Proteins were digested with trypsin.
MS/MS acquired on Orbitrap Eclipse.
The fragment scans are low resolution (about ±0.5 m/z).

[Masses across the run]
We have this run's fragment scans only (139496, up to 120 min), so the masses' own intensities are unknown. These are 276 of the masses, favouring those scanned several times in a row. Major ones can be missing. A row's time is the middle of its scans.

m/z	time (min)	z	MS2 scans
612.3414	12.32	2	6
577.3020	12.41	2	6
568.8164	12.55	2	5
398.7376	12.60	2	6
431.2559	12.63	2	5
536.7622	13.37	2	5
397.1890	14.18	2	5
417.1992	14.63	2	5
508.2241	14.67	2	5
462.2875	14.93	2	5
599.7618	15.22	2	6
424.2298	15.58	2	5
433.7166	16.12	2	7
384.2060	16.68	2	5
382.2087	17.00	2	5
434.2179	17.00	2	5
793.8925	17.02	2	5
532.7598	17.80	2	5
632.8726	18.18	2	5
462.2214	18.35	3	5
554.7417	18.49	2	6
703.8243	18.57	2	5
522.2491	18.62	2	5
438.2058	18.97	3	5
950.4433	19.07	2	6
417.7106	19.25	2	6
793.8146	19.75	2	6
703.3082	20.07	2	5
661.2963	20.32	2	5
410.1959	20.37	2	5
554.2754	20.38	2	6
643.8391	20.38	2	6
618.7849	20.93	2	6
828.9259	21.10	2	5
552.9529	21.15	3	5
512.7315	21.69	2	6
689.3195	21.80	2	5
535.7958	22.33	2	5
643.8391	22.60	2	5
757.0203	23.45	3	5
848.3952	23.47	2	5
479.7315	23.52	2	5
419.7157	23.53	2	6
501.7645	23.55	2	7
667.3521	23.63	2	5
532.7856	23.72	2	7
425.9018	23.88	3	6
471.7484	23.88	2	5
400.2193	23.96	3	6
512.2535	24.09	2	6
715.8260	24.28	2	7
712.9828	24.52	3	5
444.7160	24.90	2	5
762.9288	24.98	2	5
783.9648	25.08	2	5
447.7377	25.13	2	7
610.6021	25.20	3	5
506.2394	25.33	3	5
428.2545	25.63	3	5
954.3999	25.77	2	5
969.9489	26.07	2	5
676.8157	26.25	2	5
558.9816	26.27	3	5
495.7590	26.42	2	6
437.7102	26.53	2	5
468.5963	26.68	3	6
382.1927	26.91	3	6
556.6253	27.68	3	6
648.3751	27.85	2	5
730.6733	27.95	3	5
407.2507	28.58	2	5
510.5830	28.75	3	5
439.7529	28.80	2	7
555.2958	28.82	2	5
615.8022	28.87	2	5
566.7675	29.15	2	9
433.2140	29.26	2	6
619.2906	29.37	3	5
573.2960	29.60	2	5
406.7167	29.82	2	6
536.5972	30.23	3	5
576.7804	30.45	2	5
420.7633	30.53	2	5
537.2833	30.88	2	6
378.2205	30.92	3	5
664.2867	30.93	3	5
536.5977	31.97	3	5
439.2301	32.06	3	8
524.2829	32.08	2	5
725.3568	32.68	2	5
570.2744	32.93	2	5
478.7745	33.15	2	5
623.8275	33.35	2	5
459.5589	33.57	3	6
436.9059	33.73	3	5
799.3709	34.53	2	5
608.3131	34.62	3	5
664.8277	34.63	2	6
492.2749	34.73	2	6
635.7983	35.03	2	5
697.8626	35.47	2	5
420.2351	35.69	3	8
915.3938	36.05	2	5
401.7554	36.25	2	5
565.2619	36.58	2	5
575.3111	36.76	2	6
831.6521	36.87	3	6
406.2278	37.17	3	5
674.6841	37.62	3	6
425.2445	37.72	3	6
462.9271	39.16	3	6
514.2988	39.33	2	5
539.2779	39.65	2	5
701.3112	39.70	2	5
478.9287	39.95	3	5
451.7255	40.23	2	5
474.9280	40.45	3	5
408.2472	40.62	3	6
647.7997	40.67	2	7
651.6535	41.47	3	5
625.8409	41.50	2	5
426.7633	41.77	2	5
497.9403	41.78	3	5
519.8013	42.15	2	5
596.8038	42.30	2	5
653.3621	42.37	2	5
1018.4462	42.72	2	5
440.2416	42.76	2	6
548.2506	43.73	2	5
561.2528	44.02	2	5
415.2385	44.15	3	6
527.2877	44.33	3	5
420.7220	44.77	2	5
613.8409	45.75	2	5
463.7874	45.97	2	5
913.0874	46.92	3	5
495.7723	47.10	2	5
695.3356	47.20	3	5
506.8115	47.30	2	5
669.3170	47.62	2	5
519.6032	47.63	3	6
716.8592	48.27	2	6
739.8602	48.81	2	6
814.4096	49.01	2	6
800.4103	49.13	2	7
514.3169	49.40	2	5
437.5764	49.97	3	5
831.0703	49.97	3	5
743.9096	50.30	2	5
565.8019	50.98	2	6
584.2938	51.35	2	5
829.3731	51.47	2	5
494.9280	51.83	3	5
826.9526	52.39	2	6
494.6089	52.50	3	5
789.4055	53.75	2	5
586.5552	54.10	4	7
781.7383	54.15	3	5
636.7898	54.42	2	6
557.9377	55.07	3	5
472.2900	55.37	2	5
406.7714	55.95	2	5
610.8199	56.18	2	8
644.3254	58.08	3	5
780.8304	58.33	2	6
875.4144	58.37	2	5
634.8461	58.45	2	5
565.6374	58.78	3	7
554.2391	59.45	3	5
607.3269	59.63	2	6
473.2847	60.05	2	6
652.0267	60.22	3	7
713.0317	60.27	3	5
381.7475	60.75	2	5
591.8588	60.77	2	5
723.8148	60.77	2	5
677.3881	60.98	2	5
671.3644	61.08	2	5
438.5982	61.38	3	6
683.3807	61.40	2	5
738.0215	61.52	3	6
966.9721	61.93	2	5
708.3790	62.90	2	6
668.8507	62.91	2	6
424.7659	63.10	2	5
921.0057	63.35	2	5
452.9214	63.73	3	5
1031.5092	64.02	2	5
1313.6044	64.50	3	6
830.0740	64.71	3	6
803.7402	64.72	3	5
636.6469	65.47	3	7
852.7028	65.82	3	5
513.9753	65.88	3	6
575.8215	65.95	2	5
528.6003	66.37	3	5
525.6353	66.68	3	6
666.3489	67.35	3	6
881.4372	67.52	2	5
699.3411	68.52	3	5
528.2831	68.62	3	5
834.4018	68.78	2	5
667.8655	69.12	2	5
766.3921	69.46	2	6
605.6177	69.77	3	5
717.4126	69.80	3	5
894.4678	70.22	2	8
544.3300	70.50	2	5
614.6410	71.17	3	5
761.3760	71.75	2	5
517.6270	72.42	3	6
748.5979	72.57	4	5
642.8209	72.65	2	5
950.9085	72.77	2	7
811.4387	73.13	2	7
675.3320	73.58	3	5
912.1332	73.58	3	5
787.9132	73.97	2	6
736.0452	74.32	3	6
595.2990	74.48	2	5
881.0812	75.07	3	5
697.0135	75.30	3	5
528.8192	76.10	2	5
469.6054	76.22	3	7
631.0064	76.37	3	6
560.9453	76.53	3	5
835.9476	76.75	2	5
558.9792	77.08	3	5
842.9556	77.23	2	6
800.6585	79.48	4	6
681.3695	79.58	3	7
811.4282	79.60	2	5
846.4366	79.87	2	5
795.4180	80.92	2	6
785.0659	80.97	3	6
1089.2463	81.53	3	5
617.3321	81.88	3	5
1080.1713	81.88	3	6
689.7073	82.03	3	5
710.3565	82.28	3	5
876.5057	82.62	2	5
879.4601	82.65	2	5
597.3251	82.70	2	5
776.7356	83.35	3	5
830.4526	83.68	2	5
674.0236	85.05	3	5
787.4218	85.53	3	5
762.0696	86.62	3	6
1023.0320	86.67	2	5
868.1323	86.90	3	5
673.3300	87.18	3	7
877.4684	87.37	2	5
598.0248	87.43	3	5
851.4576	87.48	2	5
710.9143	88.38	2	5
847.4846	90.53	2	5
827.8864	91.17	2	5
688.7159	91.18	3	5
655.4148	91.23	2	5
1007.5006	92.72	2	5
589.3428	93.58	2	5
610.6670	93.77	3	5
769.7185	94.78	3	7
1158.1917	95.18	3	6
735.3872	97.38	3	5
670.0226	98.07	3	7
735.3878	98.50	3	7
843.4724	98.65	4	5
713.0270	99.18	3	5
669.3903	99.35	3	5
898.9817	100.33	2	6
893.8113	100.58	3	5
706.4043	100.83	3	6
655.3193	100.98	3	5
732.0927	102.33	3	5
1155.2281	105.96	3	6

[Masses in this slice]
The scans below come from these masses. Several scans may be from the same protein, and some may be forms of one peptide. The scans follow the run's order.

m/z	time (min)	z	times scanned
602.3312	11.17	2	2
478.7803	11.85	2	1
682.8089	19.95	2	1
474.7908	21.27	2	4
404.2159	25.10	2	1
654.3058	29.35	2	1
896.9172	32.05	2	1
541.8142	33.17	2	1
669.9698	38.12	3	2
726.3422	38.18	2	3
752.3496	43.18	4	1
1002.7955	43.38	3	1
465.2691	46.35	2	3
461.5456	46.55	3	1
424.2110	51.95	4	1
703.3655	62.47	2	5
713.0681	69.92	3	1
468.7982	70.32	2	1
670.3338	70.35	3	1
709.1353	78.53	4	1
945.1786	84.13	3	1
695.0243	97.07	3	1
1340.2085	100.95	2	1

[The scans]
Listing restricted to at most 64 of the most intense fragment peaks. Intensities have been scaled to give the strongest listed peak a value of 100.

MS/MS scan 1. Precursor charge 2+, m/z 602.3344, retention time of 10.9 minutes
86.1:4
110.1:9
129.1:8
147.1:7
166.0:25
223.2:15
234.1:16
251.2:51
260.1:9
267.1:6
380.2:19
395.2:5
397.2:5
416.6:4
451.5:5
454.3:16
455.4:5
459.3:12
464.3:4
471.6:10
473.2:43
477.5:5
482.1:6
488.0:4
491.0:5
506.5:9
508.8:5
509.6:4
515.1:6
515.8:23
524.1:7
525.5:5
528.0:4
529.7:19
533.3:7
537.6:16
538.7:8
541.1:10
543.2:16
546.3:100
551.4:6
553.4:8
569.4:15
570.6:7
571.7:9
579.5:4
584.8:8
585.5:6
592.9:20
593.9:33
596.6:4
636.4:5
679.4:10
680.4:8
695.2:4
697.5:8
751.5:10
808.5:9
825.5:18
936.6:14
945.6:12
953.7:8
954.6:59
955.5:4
Best match: IHEKQNGHIK - 0.95
Marked peaks:
y9(2+)	546.3
b2	251.2
b3	380.2
y4	454.3
a2	223.2
y8-NH3	936.6
y6-NH3	679.4
y2	260.1
immonium H	110.1
y1-H2O	129.1
y8	953.7
y1	147.1
y5-NH3	551.4
b5	636.4
y4 13C	455.4
y8(2+)	477.5
y3	397.2

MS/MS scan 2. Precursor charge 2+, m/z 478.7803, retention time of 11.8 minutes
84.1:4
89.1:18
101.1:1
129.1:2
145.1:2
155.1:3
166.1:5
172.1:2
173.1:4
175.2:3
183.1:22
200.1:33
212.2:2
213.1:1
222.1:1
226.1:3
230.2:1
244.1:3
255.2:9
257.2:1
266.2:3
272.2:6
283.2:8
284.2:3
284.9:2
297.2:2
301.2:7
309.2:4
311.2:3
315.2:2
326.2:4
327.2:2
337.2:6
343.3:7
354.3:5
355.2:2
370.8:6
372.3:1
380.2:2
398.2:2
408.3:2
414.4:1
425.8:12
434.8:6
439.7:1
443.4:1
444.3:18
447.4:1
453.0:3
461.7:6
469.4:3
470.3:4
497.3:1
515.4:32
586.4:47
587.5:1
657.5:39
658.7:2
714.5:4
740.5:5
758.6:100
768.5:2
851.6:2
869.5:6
Best match: SGLLSGGLPR - 0.45
Marked peaks:
y6	586.4
b6	515.4
y2-NH3	255.2
a4	343.3
y2	272.2
y9	869.5
y1	175.2
b2	145.1
y6 13C	587.5

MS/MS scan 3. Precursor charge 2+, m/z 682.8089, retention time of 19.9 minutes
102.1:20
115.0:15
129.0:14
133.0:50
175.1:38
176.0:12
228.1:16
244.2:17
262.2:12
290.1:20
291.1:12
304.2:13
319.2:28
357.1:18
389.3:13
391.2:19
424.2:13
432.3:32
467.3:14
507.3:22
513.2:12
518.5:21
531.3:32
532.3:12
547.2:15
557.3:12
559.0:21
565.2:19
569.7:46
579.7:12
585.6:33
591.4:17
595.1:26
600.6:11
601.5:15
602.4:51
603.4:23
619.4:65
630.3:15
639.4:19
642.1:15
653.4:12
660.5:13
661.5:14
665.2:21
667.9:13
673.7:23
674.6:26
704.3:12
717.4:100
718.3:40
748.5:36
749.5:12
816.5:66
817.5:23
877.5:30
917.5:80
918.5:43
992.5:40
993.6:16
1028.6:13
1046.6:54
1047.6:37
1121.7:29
Best match: TGC(+57.02)ETVDAVQER - 0.99
Marked peaks:
y6	717.4
y8	917.5
y7	816.5
y9	1046.6
y5	602.4
y8 13C	918.5
y6 13C	718.3
y1	175.1
y9 13C	1047.6
y3	432.3
y4 or b5-H2O	531.3
b3	319.2
y5 13C	603.4
y7 13C	817.5
b6-H2O	630.3
y2	304.2

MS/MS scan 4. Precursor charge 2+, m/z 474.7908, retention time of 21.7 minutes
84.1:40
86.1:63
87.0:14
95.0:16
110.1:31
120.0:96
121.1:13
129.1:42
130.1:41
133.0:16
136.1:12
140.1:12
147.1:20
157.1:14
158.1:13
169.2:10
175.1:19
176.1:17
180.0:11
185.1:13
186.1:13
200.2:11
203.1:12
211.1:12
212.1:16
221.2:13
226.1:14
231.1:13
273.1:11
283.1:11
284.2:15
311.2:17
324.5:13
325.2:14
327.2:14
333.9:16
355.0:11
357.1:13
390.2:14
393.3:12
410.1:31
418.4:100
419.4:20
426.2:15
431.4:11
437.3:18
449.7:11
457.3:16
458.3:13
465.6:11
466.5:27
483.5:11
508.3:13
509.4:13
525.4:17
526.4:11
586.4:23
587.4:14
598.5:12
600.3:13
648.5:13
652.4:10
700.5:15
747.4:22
Best match: LPNVPRPR - 0.20; or RRIGTAFK - 0.15
The evidence is split between these peptides.
From: Ribosomal protein (RPL10A, A0A125YJN7), if the peptide is right
Marked peaks, assuming the first:
y7(2+)	418.4
y3-H2O	410.1
y1	175.1
y4	525.4
y1-H2O	157.1
b3	325.2
b2	211.1

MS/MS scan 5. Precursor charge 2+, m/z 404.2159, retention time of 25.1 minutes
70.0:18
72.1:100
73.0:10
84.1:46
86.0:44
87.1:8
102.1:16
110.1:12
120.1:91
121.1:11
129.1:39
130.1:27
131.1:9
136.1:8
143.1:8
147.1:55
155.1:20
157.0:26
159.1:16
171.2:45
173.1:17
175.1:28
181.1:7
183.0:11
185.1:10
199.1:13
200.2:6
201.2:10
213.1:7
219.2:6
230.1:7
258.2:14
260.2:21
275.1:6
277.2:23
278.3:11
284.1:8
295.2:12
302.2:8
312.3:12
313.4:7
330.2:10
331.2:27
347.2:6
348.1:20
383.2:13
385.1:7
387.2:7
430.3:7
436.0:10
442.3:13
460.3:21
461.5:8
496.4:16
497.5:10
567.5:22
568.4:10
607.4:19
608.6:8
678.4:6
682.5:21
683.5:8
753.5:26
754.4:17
Best match: EAFEAIK - 0.85; or EAFEALK - 0.10
The sequence fits with Ile and with Leu.
Marked peaks, assuming the first:
immonium F	120.1
y1	147.1
immonium L/I	86.0
y1-H2O	129.1
y3	331.2
y2	260.2
y4	460.3
b3	348.1
y5	607.4
a2	173.1
a1	102.1
b2-H2O	183.0
b3-H2O	330.2
b2	201.2
y5 13C	608.6
y4 13C	461.5
y6	678.4

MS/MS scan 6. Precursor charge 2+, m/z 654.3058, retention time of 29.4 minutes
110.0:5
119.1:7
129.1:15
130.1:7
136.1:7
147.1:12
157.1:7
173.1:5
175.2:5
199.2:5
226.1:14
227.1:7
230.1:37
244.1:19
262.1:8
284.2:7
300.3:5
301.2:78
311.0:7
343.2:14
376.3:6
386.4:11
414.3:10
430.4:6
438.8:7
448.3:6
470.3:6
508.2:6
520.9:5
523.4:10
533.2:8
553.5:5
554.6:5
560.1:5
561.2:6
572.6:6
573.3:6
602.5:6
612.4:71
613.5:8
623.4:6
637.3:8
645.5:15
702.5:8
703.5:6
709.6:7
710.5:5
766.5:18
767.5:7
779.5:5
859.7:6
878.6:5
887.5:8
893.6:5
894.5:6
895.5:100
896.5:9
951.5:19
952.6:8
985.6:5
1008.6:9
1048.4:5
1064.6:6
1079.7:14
Best match: ENLGQGWM(+15.99)TQK - 0.98
Marked peaks:
y8	951.5
b2	244.1
y6	766.5
precursor-H2O(2+)	645.5
y1-H2O	129.1
b2-H2O	226.1
y1	147.1
a4	386.4
b4	414.3
y4	523.4
y8 13C	952.6
y9(2+)	533.2
y5	709.6
y9	1064.6
y3	376.3
y7	894.5

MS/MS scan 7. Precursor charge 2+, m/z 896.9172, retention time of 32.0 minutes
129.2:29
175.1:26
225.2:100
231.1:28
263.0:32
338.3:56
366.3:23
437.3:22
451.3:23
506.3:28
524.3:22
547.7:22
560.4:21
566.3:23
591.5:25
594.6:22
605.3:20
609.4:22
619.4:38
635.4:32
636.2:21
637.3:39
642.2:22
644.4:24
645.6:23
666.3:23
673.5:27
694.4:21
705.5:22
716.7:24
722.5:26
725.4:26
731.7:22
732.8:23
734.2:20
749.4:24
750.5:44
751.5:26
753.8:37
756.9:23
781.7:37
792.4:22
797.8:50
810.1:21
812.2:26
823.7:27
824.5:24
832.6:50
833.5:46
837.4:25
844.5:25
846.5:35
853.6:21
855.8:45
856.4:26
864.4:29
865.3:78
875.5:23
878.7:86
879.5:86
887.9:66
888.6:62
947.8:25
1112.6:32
Best match: SHLIDKGM(+15.99)LTSTTEDE - 0.99
Marked peaks:
b2	225.2
precursor-H2O(2+)	887.9
b3	338.3
b10	1112.6
y2	263.0
b5	566.3
b4	451.3
a6	666.3
b6	694.4
y15(2+)	853.6

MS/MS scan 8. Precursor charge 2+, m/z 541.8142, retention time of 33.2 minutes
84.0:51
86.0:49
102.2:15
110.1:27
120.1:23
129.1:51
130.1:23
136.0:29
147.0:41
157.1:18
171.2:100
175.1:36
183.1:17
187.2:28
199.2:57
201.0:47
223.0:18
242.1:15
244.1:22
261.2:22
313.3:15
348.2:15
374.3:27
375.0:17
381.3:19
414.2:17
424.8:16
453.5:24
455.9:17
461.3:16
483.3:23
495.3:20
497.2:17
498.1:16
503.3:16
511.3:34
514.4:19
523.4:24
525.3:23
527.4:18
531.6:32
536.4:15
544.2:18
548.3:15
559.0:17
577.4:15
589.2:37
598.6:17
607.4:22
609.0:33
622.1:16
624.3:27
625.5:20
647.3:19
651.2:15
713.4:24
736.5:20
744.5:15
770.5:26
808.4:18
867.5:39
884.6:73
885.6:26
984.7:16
Best match: VVNGPEILNK - 0.90
Marked peaks:
a2	171.2
y8	884.6
b2	199.2
y1-H2O	129.1
immonium L/I	86.0
y1	147.0
y8-NH3	867.5
y3	374.3
y7	770.5
y8 13C	885.6
y6	713.4
y2	261.2
b3	313.3

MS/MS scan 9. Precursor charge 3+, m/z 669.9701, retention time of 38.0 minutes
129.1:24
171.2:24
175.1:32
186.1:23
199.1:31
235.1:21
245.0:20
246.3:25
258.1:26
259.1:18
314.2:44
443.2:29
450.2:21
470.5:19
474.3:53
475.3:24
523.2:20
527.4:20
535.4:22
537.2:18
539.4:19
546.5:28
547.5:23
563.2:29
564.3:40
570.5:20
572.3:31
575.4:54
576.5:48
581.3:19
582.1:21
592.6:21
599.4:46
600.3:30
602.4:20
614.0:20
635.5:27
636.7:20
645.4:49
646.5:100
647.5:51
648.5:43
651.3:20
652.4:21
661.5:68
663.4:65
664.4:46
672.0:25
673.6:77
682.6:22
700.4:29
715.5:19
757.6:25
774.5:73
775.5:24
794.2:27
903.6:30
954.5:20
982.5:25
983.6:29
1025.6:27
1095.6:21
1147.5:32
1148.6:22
Best match: SM(+15.99)ASGGGVPTDEEQATGLER - 0.99
Marked peaks:
y6	646.5
y12(2+)	673.6
y7	774.5
b8	663.4
y5	575.4
y4	474.3
y6 13C	647.5
b8-H2O	645.4
b7	564.3
y10	1147.5
y1	175.1
y8	903.6
y7 13C	775.5
y10 13C	1148.6
b5	450.2
b2	235.1

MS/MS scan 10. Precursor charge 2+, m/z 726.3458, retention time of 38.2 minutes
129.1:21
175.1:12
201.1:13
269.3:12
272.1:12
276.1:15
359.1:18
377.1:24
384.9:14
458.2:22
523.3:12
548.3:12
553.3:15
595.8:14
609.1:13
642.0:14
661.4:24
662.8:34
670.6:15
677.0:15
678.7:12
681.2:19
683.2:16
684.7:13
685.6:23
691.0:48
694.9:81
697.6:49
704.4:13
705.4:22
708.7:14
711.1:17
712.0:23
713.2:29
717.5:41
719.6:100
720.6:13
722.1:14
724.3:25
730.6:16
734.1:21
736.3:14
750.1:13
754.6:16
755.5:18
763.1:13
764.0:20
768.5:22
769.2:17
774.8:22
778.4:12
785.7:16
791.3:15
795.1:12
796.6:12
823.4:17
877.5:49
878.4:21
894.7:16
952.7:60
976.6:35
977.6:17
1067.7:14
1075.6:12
Best match: C(+57.02)DTVVSEISTGQR - 0.80
Marked peaks:
y8	877.5
precursor-H2O(2+)	717.5
y9	976.6
b3	377.1
y6	661.4
b4-H2O	458.2
y8 13C	878.4
b3-H2O	359.1
y9 13C	977.6
b2	276.1
b7	791.3
y1	175.1
y10	1075.6
y5	548.3

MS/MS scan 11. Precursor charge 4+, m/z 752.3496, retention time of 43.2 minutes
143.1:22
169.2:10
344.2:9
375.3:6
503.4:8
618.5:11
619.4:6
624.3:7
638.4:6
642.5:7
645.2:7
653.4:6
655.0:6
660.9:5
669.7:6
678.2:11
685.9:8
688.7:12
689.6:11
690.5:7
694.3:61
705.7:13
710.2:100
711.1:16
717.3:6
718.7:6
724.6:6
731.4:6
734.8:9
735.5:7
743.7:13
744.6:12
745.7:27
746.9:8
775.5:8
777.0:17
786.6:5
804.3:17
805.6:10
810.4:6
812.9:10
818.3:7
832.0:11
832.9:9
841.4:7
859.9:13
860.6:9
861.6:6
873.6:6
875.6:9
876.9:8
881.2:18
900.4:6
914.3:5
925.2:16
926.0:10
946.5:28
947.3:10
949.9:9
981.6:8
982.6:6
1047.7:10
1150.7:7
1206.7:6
Best match: GIPVM(+15.99)GHSEGIC(+57.02)HM(+15.99)YVDSEASVDKVTR - 0.99
Marked peaks:
y25(3+)	946.5
a2	143.1
y7	804.3
y5	618.5
y22(3+)	832.0
y21(3+)	812.9
y13(2+)	734.8
y8	875.6
y15(2+)	876.9
y4	503.4
b10	981.6
y12(2+)	653.4
y11	1206.7
y6	717.3
b10 13C	982.6
y3	375.3

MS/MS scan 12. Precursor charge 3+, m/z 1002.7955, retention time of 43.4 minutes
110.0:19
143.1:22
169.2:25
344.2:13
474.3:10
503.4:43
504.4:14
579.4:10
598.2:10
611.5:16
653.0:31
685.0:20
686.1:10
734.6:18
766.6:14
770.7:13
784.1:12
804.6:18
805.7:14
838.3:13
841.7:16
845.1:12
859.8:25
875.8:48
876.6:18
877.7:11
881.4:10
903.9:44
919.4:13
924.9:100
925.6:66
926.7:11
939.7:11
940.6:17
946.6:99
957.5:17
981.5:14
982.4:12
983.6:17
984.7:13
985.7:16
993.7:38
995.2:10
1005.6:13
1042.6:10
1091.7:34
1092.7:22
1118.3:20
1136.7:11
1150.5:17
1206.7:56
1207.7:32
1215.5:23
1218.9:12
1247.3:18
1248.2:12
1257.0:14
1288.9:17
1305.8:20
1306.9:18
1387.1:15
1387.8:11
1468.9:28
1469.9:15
Same neutral mass as scan 11, in a different charge state and at about the same time. The peaks in common include scan 11's b10, y4, y7, y8, y11 and y25(3+).
Best match: GIPVM(+15.99)GHSEGIC(+57.02)HM(+15.99)YVDSEASVDKVTR - 0.99
Marked peaks:
y25(3+)	946.6
y11	1206.7
y8	875.8
y4	503.4
y10	1091.7
y11 13C	1207.7
y13	1468.9
a2	143.1
y10 13C	1092.7
y12	1305.8
y12 13C	1306.9
y22(2+)	1247.3
y8 13C	876.6
y7	804.6
y20(2+)	1150.5
y13 13C	1469.9
y4 13C	504.4
b10	981.5
y21(2+)	1218.9
b21-H2O(2+)	1136.7

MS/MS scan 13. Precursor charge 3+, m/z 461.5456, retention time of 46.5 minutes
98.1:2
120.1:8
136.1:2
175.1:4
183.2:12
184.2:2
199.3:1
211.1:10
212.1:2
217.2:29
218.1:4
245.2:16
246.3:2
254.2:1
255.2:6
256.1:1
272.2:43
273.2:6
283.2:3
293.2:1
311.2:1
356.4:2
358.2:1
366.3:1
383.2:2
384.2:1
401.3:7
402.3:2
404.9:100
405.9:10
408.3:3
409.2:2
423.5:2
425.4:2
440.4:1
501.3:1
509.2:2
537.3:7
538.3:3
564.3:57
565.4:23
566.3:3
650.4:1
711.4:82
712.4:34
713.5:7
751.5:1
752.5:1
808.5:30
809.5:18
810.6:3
Best match: QGSFSSVC(+57.02)QEPR with an M+1 precursor - 0.75
Marked peaks:
y2	272.2
a3	245.2
immonium F	120.1
y3	401.3
y1	175.1

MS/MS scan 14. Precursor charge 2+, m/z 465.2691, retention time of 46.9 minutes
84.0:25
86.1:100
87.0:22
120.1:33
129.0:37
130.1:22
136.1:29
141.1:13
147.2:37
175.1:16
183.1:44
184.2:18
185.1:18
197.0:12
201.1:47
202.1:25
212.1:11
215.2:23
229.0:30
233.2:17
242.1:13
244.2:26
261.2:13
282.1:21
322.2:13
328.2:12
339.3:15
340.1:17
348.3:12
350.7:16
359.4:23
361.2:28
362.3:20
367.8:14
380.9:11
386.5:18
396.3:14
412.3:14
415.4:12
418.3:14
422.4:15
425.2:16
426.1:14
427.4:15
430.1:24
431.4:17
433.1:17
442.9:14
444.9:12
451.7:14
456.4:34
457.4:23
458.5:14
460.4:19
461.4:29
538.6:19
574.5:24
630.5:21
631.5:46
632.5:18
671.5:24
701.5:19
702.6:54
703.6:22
Best match: EVAVGDIVK - 0.45
Marked peaks:
immonium L/I	86.1
a2	201.1
y1	147.2
y1-H2O	129.0
b2	229.0
y3	359.4
y6	630.5
b3-H2O	282.1
y7	701.5

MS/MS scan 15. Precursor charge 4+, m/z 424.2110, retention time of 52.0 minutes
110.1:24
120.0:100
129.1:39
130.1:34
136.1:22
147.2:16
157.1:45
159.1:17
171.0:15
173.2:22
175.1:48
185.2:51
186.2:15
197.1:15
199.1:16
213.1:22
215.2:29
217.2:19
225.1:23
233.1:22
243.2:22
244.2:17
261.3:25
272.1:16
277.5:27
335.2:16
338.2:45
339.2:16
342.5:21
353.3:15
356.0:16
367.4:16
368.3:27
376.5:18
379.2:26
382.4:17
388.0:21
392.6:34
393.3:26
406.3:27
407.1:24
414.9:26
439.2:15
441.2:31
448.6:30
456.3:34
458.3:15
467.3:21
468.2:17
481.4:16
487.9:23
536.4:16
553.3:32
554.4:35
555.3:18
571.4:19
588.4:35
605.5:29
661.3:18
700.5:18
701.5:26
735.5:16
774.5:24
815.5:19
Best match: (-17.03)-QLLFPAEEDNGAGPPR - 0.75
Marked peaks:
immonium F	120.0
y3(2+)	185.2
y1	175.1
b3	338.2
y1-H2O	157.1
y6	554.4
b8(2+)	456.3
y8(2+)	392.6
y12(2+)	605.5
b2	225.1
b4-H2O	467.3
y14(2+)	735.5
y2	272.1
a2	197.1

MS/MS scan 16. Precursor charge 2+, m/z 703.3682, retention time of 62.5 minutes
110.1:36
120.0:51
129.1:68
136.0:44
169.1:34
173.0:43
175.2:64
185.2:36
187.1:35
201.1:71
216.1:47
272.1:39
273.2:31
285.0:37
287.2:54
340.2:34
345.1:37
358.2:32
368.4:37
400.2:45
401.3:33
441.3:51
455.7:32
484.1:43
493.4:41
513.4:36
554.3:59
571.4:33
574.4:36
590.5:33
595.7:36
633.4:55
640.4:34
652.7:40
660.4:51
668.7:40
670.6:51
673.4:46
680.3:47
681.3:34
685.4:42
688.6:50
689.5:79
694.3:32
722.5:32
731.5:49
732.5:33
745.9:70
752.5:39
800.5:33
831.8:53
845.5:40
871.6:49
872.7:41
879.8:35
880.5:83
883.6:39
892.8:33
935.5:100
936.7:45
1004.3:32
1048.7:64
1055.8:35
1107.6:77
Best match: TNAALGFAQM(+15.99)LPR - 0.99
Marked peaks:
y8	935.5
y9	1048.7
y1	175.2
b3	287.2
immonium F	120.0
y5	660.4
y6	731.5
b2	216.1
y8 13C	936.7
y2	272.1
b4-H2O	340.2
b4	358.2
precursor-H2O(2+)	694.3

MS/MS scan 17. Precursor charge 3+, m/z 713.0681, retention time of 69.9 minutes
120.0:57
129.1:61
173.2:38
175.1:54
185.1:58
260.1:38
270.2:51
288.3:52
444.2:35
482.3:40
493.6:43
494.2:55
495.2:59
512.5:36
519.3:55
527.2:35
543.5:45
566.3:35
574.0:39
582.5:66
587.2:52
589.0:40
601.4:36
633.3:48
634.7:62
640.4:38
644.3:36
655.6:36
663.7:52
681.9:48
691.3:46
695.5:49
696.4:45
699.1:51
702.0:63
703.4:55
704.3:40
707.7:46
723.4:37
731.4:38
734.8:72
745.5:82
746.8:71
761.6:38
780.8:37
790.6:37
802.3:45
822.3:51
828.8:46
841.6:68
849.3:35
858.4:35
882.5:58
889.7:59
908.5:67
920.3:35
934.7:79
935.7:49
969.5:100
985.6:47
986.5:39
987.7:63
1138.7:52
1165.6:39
Best match: IRPDSSRPELLQPLNFVR - 0.95
Marked peaks:
y6	745.5
y16(2+)	934.7
immonium F	120.0
y1	175.1
y11(2+)	663.7
b2	270.2
b11(2+)	633.3
y14(2+)	828.8
b14(2+)	802.3
b4	482.3

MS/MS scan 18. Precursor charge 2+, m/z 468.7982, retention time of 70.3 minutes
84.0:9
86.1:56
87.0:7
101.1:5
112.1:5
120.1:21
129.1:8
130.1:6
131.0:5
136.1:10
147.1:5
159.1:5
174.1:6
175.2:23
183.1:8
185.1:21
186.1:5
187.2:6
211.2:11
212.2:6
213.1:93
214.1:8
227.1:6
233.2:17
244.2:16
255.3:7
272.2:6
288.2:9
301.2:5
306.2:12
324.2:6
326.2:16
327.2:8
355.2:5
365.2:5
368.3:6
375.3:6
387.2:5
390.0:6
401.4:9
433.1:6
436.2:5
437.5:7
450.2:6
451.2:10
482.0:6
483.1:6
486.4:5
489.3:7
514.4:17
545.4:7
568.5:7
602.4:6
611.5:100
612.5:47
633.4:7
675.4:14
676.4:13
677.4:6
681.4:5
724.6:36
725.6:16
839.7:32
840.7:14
Best match: not identified

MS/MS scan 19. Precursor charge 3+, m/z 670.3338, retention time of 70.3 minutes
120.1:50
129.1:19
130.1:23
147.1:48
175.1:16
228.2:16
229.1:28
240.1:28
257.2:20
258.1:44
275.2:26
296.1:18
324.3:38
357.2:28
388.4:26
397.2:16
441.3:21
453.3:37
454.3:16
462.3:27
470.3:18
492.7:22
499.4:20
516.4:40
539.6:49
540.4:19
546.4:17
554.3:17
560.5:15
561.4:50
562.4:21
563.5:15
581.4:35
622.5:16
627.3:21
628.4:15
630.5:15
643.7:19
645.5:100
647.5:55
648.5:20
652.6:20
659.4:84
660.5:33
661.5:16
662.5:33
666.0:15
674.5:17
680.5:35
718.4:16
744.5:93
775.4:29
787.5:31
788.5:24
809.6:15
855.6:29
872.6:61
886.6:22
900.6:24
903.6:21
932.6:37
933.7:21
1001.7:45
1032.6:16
Best match: TESIDVM(+15.99)DAVGSNIVVSTR - 0.98
Marked peaks:
b6	645.5
b13-H2O(2+)	659.4
y5	561.4
b10(2+)	539.6
y10(2+)	516.4
y9	932.6
y4	462.3
y5 13C	562.4
b6-H2O	627.3
y9 13C	933.7
b5	546.4
y6	674.5
y1	175.1

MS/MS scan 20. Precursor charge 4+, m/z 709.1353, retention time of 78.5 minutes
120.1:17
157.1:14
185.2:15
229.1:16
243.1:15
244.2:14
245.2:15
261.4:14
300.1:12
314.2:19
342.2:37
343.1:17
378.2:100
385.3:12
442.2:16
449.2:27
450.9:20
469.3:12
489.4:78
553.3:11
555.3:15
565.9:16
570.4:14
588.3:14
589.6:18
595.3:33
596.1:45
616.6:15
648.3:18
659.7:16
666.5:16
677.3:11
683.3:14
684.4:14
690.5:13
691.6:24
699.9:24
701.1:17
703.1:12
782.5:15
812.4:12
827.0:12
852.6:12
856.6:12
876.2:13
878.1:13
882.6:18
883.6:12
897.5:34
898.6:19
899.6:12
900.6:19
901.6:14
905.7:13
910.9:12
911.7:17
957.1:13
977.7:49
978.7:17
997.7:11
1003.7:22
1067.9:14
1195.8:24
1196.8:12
Best match: unassigned

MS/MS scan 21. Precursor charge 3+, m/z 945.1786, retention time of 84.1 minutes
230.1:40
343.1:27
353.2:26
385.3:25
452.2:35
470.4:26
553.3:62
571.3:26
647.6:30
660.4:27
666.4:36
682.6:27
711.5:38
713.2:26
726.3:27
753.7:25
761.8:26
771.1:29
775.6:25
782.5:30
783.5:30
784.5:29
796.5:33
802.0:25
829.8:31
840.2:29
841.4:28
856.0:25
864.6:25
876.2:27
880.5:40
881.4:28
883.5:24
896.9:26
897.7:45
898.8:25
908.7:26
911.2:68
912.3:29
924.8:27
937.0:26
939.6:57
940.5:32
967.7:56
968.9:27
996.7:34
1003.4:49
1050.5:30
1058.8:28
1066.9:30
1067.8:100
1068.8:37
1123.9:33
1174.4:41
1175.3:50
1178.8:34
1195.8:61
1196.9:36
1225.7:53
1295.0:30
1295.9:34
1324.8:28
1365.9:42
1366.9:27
Best match: QTASVTLQAIAAQNAAVQAVN(+0.98)AHSNILK - 0.80; or QTASVTLQAIAAQNAAVQAVNAHSN(+0.98)ILK - 0.05
Positional isomers that this scan does not fully resolve.
Marked peaks, assuming the first:
y18(2+)	911.2
y11	1195.8
precursor-H2O(3+)	939.6
y19(2+)	967.7
y20(2+)	1003.4
y8	897.7
y13	1365.9
y23(2+) or b24(2+)	1174.4
b2	230.1
y6	711.5
y11 13C	1196.9
y9	996.7
y22(2+)	1123.9
y12	1295.0
y7	782.5
y16(2+)	840.2
b15-H2O(2+)	726.3
y13 13C	1366.9
b5-NH3 or y4-NH3	470.4
b6-NH3	571.3
b16-H2O(2+)	761.8
y8 13C	898.8

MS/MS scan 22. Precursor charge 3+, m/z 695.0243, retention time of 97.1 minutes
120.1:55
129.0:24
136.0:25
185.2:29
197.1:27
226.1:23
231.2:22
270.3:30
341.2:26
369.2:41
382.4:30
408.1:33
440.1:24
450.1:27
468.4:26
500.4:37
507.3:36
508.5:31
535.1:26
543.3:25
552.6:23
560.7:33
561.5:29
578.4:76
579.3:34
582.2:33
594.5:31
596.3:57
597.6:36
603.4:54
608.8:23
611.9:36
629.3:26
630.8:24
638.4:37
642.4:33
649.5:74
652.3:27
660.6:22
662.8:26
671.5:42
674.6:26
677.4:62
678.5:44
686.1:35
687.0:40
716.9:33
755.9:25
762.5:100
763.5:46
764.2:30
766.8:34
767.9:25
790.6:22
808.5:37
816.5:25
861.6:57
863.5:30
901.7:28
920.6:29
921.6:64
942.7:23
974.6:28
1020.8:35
Best match: YGPSLGASGAIM(+15.99)TVLAAVC(+57.02)TK - 0.90
Marked peaks:
y7	762.5
y5	578.4
y6	649.5
y8	861.6
y7 13C	763.5
b5-H2O	500.4
y4	507.3
b13(2+) or y11(2+)	611.9
y5 13C	579.3
b11	974.6
b12-H2O(2+)	552.6
b9	790.6
y2-NH3	231.2

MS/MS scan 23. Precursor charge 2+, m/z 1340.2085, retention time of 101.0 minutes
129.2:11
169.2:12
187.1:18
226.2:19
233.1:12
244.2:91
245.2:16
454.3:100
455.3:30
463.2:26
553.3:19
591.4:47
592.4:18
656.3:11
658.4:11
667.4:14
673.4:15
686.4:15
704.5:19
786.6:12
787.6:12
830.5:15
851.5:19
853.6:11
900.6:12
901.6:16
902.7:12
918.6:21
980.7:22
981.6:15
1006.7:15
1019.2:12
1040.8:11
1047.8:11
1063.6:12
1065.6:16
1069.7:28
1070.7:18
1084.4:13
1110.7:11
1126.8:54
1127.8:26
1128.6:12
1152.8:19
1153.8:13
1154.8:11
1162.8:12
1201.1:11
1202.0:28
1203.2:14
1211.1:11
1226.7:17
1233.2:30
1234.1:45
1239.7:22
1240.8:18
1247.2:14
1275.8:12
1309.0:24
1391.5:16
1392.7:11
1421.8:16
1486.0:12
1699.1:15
Best match: TIPYSDKLFEM(+15.99)VLGPAAYNVPLPK - 0.99
Marked peaks:
y4	454.3
y2	244.2
y11	1126.8
y22(2+)	1233.2
y4 13C	455.3
y10	1069.7
y11 13C	1127.8
y12	1239.7
b8	918.6
y5	553.3
y2-H2O	226.2
y12 13C	1240.8
y10 13C	1070.7
a2	187.1
b9	1065.6
y8	901.6
y7	830.5
y6	667.4
b8-H2O	900.6
y14	1486.0
b7-H2O	787.6
y1-H2O	129.2

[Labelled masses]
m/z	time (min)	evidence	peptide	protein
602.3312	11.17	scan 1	IHEKQNGHIK	-
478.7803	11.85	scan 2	SGLLSGGLPR (only a guess)	-
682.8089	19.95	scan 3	TGC(+57.02)ETVDAVQER	-
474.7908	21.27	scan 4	LPNVPRPR (only a guess)	RPL10A, if the peptide is right
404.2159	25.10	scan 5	EAFEAIK	-
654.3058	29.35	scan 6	ENLGQGWM(+15.99)TQK	-
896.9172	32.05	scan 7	SHLIDKGM(+15.99)LTSTTEDE	-
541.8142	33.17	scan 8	VVNGPEILNK	-
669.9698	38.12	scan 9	SM(+15.99)ASGGGVPTDEEQATGLER	-
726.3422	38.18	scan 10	C(+57.02)DTVVSEISTGQR (uncertain)	-
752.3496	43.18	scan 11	GIPVM(+15.99)GHSEGIC(+57.02)HM(+15.99)YVDSEASVDKVTR	-
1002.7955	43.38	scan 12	GIPVM(+15.99)GHSEGIC(+57.02)HM(+15.99)YVDSEASVDKVTR	-
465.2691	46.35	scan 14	EVAVGDIVK (only a guess)	-
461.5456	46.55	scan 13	QGSFSSVC(+57.02)QEPR with an M+1 precursor (uncertain)	-
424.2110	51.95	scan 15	(-17.03)-QLLFPAEEDNGAGPPR (uncertain)	-
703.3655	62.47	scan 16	TNAALGFAQM(+15.99)LPR	-
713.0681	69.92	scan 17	IRPDSSRPELLQPLNFVR	-
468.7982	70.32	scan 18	unassigned	-
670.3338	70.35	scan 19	TESIDVM(+15.99)DAVGSNIVVSTR	-
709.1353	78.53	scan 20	unassigned	-
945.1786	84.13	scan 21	QTASVTLQAIAAQNAAVQAVN(+0.98)AHSNILK (site uncertain)	-
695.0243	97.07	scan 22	YGPSLGASGAIM(+15.99)TVLAAVC(+57.02)TK	-
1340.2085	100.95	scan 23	TIPYSDKLFEM(+15.99)VLGPAAYNVPLPK	-